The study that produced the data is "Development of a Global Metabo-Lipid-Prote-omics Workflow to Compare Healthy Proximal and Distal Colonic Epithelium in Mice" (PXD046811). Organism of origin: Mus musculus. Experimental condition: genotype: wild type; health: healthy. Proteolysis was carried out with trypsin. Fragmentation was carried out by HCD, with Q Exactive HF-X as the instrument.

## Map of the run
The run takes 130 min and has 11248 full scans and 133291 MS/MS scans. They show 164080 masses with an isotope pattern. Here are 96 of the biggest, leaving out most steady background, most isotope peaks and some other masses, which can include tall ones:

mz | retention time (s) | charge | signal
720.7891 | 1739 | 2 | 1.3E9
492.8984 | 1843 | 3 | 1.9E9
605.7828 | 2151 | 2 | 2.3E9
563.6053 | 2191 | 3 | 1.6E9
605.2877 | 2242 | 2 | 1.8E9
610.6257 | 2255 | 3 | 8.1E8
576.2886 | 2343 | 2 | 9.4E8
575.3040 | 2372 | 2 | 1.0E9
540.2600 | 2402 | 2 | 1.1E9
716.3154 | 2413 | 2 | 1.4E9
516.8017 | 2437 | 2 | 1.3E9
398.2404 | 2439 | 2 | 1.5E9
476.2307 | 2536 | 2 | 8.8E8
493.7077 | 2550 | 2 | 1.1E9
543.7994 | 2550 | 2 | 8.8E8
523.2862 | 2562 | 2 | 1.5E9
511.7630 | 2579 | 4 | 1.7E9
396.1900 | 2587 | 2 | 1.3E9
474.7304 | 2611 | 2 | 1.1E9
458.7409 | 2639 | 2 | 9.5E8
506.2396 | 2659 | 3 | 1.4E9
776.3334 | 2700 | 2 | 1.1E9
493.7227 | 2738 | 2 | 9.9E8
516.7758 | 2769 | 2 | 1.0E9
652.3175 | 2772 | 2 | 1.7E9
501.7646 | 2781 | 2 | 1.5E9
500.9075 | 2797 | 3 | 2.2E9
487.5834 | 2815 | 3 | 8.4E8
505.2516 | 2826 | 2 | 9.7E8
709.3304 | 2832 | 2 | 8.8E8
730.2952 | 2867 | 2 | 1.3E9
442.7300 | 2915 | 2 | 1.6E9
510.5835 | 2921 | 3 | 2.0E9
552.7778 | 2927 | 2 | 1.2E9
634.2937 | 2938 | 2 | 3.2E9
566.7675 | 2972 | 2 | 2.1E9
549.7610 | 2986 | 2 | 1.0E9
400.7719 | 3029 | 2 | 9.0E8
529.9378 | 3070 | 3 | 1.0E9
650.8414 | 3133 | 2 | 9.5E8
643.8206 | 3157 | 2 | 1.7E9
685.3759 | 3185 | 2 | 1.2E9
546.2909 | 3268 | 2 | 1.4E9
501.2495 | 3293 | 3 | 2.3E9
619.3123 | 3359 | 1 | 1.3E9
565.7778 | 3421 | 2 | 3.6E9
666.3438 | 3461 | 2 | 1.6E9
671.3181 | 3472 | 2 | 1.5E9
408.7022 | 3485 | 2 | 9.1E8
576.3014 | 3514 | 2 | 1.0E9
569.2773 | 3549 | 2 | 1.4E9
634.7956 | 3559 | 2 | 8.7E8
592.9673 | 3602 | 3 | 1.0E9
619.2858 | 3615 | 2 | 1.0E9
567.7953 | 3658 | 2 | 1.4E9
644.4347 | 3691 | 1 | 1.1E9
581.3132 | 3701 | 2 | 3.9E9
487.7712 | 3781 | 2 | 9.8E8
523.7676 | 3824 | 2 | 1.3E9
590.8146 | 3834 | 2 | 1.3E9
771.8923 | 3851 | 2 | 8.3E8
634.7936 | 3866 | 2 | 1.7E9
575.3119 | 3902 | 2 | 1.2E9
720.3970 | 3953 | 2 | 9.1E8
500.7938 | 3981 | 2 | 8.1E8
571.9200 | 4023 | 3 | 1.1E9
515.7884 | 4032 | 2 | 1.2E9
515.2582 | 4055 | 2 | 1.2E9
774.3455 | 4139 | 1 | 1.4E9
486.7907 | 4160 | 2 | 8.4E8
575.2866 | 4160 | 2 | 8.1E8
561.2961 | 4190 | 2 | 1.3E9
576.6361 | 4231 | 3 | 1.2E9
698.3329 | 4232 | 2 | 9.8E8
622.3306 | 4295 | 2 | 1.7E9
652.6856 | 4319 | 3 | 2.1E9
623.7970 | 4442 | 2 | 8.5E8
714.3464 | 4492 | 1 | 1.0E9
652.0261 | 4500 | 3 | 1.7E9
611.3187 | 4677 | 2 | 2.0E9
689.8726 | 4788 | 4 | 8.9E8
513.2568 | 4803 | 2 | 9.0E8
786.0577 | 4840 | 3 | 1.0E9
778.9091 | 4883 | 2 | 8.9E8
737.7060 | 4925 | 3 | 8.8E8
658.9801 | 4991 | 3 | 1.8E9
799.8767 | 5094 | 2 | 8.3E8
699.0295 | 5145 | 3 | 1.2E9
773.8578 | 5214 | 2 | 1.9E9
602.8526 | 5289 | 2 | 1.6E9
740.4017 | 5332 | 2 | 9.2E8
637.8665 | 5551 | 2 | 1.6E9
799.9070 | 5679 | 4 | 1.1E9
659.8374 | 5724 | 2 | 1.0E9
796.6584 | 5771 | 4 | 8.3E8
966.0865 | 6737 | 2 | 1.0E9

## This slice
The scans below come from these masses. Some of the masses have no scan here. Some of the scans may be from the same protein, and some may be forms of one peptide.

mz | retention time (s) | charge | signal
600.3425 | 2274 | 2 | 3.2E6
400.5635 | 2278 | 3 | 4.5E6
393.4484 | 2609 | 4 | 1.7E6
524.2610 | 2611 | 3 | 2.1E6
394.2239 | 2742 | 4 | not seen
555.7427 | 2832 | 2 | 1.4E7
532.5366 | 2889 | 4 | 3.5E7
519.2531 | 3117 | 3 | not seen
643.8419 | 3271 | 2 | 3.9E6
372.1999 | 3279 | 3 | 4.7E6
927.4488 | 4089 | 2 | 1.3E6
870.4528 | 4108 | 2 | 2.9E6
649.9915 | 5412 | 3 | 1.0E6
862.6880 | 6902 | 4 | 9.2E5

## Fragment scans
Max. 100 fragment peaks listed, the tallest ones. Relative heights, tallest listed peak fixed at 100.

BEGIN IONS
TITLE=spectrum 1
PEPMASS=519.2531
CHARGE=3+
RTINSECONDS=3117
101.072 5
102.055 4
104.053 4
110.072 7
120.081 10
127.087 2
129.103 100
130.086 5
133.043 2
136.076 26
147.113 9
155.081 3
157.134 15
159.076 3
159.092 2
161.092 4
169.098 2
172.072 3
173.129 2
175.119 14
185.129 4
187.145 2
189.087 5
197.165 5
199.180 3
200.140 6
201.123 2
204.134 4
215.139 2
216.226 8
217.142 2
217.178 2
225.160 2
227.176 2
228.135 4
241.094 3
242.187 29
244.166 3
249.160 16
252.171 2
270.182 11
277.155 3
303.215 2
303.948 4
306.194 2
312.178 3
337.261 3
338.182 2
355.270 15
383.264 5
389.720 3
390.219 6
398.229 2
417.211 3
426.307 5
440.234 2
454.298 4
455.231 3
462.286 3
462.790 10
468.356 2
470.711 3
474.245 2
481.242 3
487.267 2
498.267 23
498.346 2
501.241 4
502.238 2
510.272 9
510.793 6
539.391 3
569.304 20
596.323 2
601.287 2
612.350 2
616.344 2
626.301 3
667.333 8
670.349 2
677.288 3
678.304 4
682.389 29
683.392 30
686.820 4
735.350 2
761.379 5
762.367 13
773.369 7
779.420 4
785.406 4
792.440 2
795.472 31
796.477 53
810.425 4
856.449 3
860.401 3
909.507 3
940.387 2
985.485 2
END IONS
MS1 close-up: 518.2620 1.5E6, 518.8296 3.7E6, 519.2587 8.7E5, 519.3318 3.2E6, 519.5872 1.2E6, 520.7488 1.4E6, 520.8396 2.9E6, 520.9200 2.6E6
Hits:
#1 TVTFLDYNDPWGK - weak, 45%
Protein: Vomeronasal 2, receptor 83 (Vmn2r83, E9Q0G7), if the peptide is right
Identified fragments: immonium F (120.081); y1-H2O+ (129.103); y1-NH3+ (130.086); immonium Y (136.076); y1+ (147.113); immonium W (159.092); a2+ (173.129); b2+ (201.123); y2+ (204.134); y3+ (390.219); y4+ (487.267)
Looks chimeric with: IKIIAPPER (2+), giving y1+ (175.119); b2+ (242.187); b3+ (355.270); b4+ (468.356); y4+ (498.267); b5+ (539.391); y5+ (569.304); y6+ (682.389); y7+ (795.472)

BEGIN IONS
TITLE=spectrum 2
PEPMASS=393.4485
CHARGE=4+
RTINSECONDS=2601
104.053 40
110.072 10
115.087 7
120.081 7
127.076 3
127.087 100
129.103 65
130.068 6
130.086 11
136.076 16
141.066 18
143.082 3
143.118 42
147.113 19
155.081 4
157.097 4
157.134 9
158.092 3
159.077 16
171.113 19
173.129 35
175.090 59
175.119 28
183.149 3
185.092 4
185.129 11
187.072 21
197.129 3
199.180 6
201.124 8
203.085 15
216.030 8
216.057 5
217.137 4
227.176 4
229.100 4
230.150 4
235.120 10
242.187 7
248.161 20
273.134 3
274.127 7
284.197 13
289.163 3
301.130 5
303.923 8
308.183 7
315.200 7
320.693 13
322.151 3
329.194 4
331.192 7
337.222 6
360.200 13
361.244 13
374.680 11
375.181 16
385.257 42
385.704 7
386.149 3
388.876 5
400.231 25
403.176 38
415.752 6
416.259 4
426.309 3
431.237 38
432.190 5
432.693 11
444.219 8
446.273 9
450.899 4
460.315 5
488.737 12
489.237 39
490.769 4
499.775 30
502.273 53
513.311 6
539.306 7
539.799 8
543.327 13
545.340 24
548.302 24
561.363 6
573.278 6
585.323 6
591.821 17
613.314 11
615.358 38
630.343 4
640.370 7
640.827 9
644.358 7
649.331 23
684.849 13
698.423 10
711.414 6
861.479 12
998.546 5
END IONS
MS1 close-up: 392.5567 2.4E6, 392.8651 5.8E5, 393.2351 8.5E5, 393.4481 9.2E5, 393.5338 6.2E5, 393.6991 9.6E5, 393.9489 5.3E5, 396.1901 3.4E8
Hits:
#1 AMADSPHYHTVLTK - very strong, 99%
Protein: Cystathionine beta-synthase (Cbs, Q91WT9)
Identified fragments: immonium M (104.053); immonium H (110.072); y1-H2O+ (129.103); y1-NH3+ (130.086); immonium Y (136.076); y1+ (147.113); a2+ (175.090); b2+ (203.085); y2-H2O+ (230.150); y2+ (248.161); b3+ (274.127); internal-SPH (322.151); y3+ (361.244); y4+ (460.315); y8-H2O++ (490.769); y8++ (499.775); y9++ (548.302); y5+ (561.363); y10++ (591.821); y11-NH3++ (640.827); y11++ (649.331); y12++ (684.849); y6+ (698.423); y7+ (861.479); y8+ (998.546)
Looks chimeric with: GILAAANR (2+), giving b2+ (171.113); y1+ (175.119); b3+ (284.197); y2+ (289.163); y3+ (360.200); y4+ (431.237); y5+ (502.273); y6+ (615.358)

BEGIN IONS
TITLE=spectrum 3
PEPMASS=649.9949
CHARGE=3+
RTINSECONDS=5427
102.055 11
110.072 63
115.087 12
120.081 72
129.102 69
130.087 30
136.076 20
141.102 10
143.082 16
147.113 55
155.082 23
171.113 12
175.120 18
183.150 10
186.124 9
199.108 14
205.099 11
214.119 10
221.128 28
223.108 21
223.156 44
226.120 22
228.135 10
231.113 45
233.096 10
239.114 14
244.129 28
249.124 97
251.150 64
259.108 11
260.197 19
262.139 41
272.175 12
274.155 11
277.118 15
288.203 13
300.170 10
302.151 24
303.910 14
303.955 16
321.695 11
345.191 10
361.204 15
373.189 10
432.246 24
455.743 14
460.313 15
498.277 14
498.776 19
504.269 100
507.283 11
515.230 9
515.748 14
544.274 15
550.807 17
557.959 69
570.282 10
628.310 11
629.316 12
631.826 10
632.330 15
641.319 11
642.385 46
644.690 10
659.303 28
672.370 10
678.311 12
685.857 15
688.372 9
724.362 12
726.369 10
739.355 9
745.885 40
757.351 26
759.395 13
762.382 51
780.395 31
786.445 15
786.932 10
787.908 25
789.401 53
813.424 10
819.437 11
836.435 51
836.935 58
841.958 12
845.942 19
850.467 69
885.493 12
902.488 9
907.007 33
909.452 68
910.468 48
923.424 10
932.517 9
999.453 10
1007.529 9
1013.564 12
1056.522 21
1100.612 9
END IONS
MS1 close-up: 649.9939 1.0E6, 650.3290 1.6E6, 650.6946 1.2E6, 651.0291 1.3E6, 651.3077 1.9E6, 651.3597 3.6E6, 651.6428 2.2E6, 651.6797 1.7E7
Hits:
#1 THFELEPSPPYGLGFTR - very strong, 99%
Protein: Tight junction protein ZO-3 (Tjp3, Q9QXY1)
Identified fragments: immonium E (102.055); immonium H (110.072); immonium F (120.081); immonium Y (136.076); y1+ (175.120); b2+ (239.114); y8++ (455.743); y9++ (504.269); b4+ (515.230); b5+ (628.310); b12++ (678.311); b6+ (757.351); y7+ (813.424); b8-H2O+ (923.424); y9+ (1007.529)

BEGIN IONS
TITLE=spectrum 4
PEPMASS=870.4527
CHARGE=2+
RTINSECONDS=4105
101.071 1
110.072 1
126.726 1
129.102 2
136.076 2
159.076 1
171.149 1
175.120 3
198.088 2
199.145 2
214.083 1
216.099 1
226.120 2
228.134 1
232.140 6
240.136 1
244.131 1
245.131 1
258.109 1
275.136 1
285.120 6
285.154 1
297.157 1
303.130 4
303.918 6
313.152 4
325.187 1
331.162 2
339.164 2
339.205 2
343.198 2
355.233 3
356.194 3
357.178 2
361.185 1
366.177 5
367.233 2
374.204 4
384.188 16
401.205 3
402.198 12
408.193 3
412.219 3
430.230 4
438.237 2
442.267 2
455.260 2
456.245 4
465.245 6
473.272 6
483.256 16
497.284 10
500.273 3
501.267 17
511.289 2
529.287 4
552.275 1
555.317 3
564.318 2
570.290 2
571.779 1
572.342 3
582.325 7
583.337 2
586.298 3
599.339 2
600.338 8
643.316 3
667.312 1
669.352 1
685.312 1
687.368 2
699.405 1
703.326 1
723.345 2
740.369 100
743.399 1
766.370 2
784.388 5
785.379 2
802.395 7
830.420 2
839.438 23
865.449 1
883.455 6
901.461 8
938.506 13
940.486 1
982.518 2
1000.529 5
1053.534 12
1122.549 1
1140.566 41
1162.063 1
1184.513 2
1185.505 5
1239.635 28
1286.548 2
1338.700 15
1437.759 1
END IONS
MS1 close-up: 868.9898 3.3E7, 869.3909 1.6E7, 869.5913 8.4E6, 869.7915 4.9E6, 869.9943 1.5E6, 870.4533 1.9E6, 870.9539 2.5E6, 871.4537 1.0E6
Hits:
#1 ASGSVVVSDVVPGGPAEGR - very strong, 99%
Protein: a variant or close relative of Tight junction protein ZO-3 (Tjp3, Q9QXY1)
Identified fragments: b2+ (159.076); internal-VV-CO (171.149); y1+ (175.120); b3-H2O+ (198.088); internal-VV (199.145); b3+ (216.099); internal-GPA (226.120); y2+ (232.140); internal-GSV (244.131); internal-AEG (258.109); a4+ (275.136); b4-H2O+ (285.120); b4+ (303.130); internal-SGSV (331.162); internal-GSVV (343.198); y3+ (361.185); a5+ (374.204); b5-H2O+ (384.188); internal-VVSD (401.205); b5+ (402.198); a6+ (473.272); b6-H2O+ (483.256); b6+ (501.267); a7+ (572.342); b7-H2O+ (582.325); y6+ (586.298); b7+ (600.338); y7+ (643.316); b8-H2O+ (669.352); b8+ (687.368); y8-NH3+ (723.345); y8+ (740.369); b9-H2O+ (784.388); b9+ (802.395); y9+ (839.438); b10-H2O+ (883.455); b10+ (901.461); y10+ (938.506); b11-H2O+ (982.518); b11+ (1000.529); y11+ (1053.534); y12-H2O+ (1122.549); y12+ (1140.566); y13+ (1239.635); y14+ (1338.700); y15+ (1437.759)

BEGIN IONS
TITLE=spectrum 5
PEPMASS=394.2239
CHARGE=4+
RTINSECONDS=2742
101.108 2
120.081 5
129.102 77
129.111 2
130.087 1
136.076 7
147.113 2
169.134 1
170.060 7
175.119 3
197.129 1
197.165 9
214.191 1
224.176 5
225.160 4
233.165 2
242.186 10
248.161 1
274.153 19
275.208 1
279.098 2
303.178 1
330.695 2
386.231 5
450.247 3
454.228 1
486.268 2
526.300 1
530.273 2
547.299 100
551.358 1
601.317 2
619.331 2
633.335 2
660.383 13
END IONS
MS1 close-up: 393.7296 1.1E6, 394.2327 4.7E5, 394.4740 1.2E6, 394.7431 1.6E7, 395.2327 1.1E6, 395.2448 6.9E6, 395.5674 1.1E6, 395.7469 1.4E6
Hits:
#1 LAGDPAPVVNDIHKK - weak, 60%
Protein: Dystroglycan 1 (Dag1, Q62165), if the peptide is right
Identified fragments: immonium K (101.108); y1-H2O+ (129.102); y1-NH3+ (130.087); y1+ (147.113); y2+ (275.208); b5+ (454.228)

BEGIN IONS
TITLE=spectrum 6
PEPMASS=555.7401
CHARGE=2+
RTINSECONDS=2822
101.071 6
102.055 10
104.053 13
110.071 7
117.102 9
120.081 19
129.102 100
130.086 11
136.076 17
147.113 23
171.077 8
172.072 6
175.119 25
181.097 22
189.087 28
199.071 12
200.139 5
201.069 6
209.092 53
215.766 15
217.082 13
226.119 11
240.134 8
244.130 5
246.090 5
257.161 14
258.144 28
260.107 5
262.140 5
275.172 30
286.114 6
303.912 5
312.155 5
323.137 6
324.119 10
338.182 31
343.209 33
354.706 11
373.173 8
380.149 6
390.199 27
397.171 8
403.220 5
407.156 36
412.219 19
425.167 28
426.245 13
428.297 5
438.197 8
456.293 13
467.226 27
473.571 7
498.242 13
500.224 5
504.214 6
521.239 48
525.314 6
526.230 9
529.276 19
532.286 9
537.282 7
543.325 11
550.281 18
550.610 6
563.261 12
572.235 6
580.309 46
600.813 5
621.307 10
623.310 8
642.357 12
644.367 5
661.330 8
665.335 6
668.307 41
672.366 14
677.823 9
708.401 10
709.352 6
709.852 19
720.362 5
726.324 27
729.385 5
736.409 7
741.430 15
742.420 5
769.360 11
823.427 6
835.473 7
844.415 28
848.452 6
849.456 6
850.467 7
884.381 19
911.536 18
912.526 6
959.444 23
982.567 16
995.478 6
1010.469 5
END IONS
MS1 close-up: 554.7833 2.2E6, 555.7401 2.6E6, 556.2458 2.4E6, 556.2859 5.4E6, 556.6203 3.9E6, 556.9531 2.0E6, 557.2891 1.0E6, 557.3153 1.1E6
Hits:
#1 EPDTFMDQK - strong, 90%
Protein: Cadherin-1 (Cdh1, P09803)
Identified fragments: immonium Q (101.071); a1+ (102.055); immonium M (104.053); immonium F (120.081); y1-H2O+ (129.102); y1-NH3+ (130.086); y1+ (147.113); b2-H2O+ (209.092); y2-H2O+ (257.161); y2-NH3+ (258.144); y2+ (275.172); b3-H2O+ (324.119); y3-NH3+ (373.173); y3+ (390.199); b4-H2O+ (425.167); y4-NH3+ (504.214); y4+ (521.239); b5-H2O+ (572.235); y5+ (668.307); y6+ (769.360); y7+ (884.381)
Looks chimeric with: RVSISEGDDKIEYR (3+), giving y1+ (175.119); y2+ (338.182); b3+ (343.209); b4+ (456.293); y3+ (467.226); b5+ (543.325); y4+ (580.309); b6+ (672.366); y5+ (708.401); b7+ (729.385); y6+ (823.427); b8+ (844.415); b9+ (959.444); y8+ (995.478)

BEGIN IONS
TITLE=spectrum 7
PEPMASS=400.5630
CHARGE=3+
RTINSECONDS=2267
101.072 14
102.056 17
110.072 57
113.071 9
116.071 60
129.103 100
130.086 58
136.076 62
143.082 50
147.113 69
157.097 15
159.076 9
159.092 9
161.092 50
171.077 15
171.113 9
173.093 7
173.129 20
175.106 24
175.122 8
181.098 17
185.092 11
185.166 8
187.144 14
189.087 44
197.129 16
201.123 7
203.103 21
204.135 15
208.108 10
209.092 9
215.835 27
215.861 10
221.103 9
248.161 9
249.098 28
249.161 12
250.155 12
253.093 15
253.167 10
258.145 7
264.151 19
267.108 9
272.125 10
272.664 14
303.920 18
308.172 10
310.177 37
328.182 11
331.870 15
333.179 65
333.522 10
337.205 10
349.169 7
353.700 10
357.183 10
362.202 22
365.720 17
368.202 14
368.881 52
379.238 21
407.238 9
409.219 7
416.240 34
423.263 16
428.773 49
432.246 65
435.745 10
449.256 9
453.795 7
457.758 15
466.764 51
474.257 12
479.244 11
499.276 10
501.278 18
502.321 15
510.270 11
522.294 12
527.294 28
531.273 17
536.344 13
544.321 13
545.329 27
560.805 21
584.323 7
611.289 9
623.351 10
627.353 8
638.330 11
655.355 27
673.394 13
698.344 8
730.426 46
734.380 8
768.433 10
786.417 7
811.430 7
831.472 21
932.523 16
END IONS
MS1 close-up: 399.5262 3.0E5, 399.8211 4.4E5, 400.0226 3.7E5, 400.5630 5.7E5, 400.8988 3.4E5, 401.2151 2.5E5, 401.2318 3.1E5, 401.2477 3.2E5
Hits:
#1 LREQQLVGEK - very strong, 99%
Protein: Dystroglycan 1 (Dag1, Q62165)
Identified fragments: immonium Q (101.072); immonium E (102.056); y1-H2O+ (129.103); y1-NH3+ (130.086); y1+ (147.113); b2-NH3+ (253.167); y2-H2O+ (258.145); b4++ (264.151); b5++ (328.182); y3+ (333.179); y4+ (432.246); b4-NH3+ (510.270); b4+ (527.294); y5+ (545.329); b5-NH3+ (638.330); b5+ (655.355); y6+ (673.394); b6+ (768.433)

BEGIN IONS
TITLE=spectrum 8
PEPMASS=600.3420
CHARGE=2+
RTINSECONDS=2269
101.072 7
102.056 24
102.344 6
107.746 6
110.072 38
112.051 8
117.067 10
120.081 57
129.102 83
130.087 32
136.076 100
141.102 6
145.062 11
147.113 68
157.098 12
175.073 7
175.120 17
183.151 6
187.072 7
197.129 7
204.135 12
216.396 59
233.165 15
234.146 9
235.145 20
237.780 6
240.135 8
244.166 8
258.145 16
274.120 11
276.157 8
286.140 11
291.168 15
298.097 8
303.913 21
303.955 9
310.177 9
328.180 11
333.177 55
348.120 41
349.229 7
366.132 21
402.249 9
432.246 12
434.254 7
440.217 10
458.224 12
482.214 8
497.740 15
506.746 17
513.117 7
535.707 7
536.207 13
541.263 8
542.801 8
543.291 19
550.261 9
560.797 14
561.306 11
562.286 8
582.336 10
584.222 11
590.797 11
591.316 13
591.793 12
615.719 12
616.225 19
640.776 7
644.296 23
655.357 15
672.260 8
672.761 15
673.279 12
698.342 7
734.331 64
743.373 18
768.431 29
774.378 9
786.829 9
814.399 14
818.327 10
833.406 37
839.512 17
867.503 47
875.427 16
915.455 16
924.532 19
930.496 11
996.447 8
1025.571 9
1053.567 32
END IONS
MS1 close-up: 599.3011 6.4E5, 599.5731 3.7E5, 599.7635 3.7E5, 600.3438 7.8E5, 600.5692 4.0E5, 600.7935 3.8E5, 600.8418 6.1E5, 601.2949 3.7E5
Same neutral mass as scan 7, at another charge and at about the same time. Shared peaks include that scan's b5+, b5++, b6+, y1+, y3+ and y4+.
Hits:
#1 LREQQLVGEK - very strong, 99%
Protein: Dystroglycan 1 (Dag1, Q62165)
Identified fragments: immonium Q (101.072); immonium E (102.056); y1-H2O+ (129.102); y1-NH3+ (130.087); y1+ (147.113); y2-H2O+ (258.145); y2+ (276.157); internal-VGE (286.140); b5++ (328.180); y3+ (333.177); y4+ (432.246); b7++ (434.254); b5+ (655.357); b6+ (768.431); a7+ (839.512); b7+ (867.503); b8+ (924.532); y8+ (930.496); a9+ (1025.571); b9+ (1053.567)

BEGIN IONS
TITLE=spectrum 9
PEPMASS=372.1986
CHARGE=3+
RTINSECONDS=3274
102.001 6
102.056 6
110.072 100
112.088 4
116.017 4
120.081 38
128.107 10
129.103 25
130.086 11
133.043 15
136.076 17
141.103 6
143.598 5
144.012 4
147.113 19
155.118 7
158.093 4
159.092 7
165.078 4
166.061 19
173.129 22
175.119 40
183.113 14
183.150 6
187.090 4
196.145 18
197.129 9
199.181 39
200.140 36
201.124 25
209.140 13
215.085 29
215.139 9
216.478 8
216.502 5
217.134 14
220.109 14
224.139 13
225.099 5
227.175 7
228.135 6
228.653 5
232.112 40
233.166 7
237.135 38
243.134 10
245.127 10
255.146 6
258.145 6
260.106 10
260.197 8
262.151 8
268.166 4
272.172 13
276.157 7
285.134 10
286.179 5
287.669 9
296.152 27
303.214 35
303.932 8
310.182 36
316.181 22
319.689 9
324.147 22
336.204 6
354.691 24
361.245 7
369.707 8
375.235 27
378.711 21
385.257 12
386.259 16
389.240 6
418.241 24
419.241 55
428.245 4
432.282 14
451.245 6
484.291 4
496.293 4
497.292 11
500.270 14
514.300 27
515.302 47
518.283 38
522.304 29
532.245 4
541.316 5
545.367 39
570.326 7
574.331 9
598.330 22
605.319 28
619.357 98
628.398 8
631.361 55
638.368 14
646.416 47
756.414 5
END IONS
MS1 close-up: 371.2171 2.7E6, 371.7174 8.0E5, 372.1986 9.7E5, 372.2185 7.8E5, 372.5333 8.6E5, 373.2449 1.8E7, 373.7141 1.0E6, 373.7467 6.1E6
Hits:
#1 C[+57.0215]VVHPFLSR - very strong, 99%
Protein: Valine--tRNA ligase (Vars1, Q9Z1Q9)
Identified fragments: immonium H (110.072); immonium R-NH3 (112.088); immonium F (120.081); a1+ (133.043); y1-NH3+ (158.093); y1+ (175.119); a2+ (232.112); y2-NH3+ (245.127); b2+ (260.106); y2+ (262.151); y5++ (310.182); internal-VVH (336.204); y6-H2O++ (369.707); y3+ (375.235); y6++ (378.711); y7-H2O++ (419.241); y7++ (428.245); y4+ (522.304); y5+ (619.357); y6+ (756.414)

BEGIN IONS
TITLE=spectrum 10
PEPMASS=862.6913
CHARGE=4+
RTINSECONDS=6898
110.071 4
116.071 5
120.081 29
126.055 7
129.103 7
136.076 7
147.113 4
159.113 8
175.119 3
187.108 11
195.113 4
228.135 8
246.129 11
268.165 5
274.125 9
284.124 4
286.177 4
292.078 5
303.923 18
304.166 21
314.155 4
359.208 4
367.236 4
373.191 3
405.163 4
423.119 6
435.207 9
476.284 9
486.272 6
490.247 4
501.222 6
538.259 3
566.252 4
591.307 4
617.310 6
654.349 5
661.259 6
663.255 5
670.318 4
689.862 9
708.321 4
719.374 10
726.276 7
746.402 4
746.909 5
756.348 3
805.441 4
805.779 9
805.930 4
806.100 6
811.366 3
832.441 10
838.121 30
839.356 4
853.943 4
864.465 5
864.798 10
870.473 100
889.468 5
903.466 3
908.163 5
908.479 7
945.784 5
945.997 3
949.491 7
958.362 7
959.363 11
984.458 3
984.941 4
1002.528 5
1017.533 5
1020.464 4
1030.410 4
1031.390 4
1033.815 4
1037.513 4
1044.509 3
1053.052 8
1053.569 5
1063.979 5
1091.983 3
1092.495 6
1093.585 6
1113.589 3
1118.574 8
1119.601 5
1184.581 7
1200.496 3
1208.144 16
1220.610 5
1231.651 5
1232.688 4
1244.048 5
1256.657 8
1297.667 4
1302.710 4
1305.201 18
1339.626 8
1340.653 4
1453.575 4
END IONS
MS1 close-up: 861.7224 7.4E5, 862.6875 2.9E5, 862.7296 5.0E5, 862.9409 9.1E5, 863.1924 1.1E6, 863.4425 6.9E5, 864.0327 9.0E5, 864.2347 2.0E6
Hits:
#1 GVFMMC[+57.0215]IPPPNVTGSLHLGHALTNAIQDSLTR - very strong, 99%
Protein: Valine--tRNA ligase (Vars1, Q9Z1Q9)
Identified fragments: immonium H (110.071); immonium F (120.081); a2+ (129.103); y1+ (175.119); internal-PP (195.113); internal-ALT-H2O (268.165); internal-ALT (286.177); internal-MC[+57.0215] (292.078); b3+ (304.166); internal-MC[+57.0215]I (405.163); internal-MMC[+57.0215] (423.119); b4+ (435.207); y4+ (476.284); b5+ (566.252); y5+ (591.307); y6+ (719.374); b6+ (726.276); y15++ (805.441); y23+++ (805.779); a7+ (811.366); y7+ (832.441); y24+++ (838.121); b7+ (839.356); y25+++ (870.473); y26+++ (908.163); y19++ (1002.528); y9+ (1017.533); y20++ (1053.052); y21-H2O++ (1093.585); y10+ (1118.574); y23++ (1208.144); y11+ (1231.651); y24++ (1256.657); y12+ (1302.710); y25++ (1305.201)

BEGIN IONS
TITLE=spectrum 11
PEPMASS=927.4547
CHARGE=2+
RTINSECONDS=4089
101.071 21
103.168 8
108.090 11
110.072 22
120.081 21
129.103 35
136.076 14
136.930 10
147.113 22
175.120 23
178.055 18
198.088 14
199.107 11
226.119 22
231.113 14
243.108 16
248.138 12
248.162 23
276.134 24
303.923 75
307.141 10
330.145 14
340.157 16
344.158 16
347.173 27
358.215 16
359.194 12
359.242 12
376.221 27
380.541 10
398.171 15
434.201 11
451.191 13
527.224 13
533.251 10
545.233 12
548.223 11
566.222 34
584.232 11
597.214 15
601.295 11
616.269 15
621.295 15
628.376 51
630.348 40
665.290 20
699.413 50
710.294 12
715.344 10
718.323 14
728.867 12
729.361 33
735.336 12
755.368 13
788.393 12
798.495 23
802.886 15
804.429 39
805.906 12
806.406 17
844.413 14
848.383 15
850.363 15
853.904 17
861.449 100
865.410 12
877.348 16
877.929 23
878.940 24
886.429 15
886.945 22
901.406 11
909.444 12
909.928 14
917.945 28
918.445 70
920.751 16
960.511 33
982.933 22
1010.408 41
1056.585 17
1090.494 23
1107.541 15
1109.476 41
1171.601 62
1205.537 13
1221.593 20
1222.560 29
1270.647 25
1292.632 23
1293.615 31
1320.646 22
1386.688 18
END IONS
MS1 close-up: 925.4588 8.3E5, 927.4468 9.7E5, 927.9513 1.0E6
Hits:
#1 EGGPQDVDEEVAPTALAR - strong, 90%
Protein: Tight junction protein ZO-3 (Tjp3, Q9QXY1)
Identified fragments: immonium Q (101.071); y1+ (175.120); y3+ (359.242); internal-GPQD (398.171); b5-H2O+ (451.191); b6-H2O+ (566.222); b6+ (584.232); y6+ (628.376); b7-H2O+ (665.290); y7+ (699.413); y8+ (798.495); y15++ (805.906); y15++ isotope (806.406); precursor-H2O++ (918.445); y10+ (1056.585); y11+ (1171.601); y12+ (1270.647)

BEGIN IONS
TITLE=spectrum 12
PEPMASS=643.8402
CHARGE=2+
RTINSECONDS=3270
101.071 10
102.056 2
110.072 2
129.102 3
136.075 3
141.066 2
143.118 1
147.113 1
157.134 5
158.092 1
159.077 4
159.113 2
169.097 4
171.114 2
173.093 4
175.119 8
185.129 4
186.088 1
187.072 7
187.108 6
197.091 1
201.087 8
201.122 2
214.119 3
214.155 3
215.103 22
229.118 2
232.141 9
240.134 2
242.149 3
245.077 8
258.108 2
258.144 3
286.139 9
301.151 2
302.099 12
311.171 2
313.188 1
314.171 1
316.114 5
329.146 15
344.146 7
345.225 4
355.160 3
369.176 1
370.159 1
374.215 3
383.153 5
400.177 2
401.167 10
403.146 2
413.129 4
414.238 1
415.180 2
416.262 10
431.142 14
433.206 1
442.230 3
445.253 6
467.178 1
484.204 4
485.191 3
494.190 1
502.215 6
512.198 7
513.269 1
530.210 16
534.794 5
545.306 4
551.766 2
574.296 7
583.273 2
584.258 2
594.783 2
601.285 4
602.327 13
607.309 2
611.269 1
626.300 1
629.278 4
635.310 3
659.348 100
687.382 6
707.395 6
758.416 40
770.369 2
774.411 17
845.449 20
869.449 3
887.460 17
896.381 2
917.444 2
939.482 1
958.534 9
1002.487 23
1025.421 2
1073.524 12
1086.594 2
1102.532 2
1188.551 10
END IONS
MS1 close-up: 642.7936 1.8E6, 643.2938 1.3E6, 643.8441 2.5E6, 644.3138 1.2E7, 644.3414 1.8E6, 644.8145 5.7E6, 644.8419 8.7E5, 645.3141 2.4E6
Hits:
#1 AEQLASLEAAQR - very strong, 99%
Protein: Tight junction protein ZO-3 (Tjp3, Q9QXY1)
Identified fragments: immonium Q (101.071); immonium E (102.056); y1-NH3+ (158.092); a2+ (173.093); y1+ (175.119); b2+ (201.087); a3+ (301.151); b3+ (329.146); y3+ (374.215); a4+ (414.238); b4+ (442.230); y4+ (445.253); b5+ (513.269); y10-H2O++ (534.794); y5+ (574.296); b6-NH3+ (583.273); y6+ (687.382); y7+ (774.411); y8+ (845.449); y9+ (958.534); y10+ (1086.594)
Looks chimeric with: VNADEVGGEALGR (2+), giving b2+ (214.119); y2+ (232.141); y3+ (345.225); y4+ (416.262); y5+ (545.306); y6+ (602.327); y7+ (659.348); y8+ (758.416); y9+ (887.460); y10+ (1002.487); y11+ (1073.524)

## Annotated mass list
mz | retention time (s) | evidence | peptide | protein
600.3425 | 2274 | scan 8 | LREQQLVGEK | Dag1
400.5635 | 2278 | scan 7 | LREQQLVGEK | Dag1
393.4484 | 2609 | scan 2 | AMADSPHYHTVLTK | Cbs
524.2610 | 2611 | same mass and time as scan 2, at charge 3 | AMADSPHYHTVLTK | Cbs
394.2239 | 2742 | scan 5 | LAGDPAPVVNDIHKK (uncertain) | Dag1, if the peptide is right
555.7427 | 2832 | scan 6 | EPDTFMDQK | Cdh1
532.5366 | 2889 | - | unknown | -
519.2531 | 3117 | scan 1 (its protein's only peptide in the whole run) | TVTFLDYNDPWGK (only a guess) | Vmn2r83, if the peptide is right (rests on one peptide)
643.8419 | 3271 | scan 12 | AEQLASLEAAQR | Tjp3
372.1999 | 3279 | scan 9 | C[+57.0215]VVHPFLSR | Vars1
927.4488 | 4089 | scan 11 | EGGPQDVDEEVAPTALAR | Tjp3
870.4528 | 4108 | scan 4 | ASGSVVVSDVVPGGPAEGR | a variant or close relative of Tjp3
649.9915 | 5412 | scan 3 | THFELEPSPPYGLGFTR | Tjp3
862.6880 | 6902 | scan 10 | GVFMMC[+57.0215]IPPPNVTGSLHLGHALTNAIQDSLTR | Vars1

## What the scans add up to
- Scans 3, 4, 11 and 12: 4 peptides of Tight junction protein ZO-3 (Tjp3, Q9QXY1) or of its close relatives.
- Scans 9 and 10: 2 peptides of Valine--tRNA ligase (Vars1, Q9Z1Q9). These scans cover residues 334-365 and 562-570 of its 1263 residues.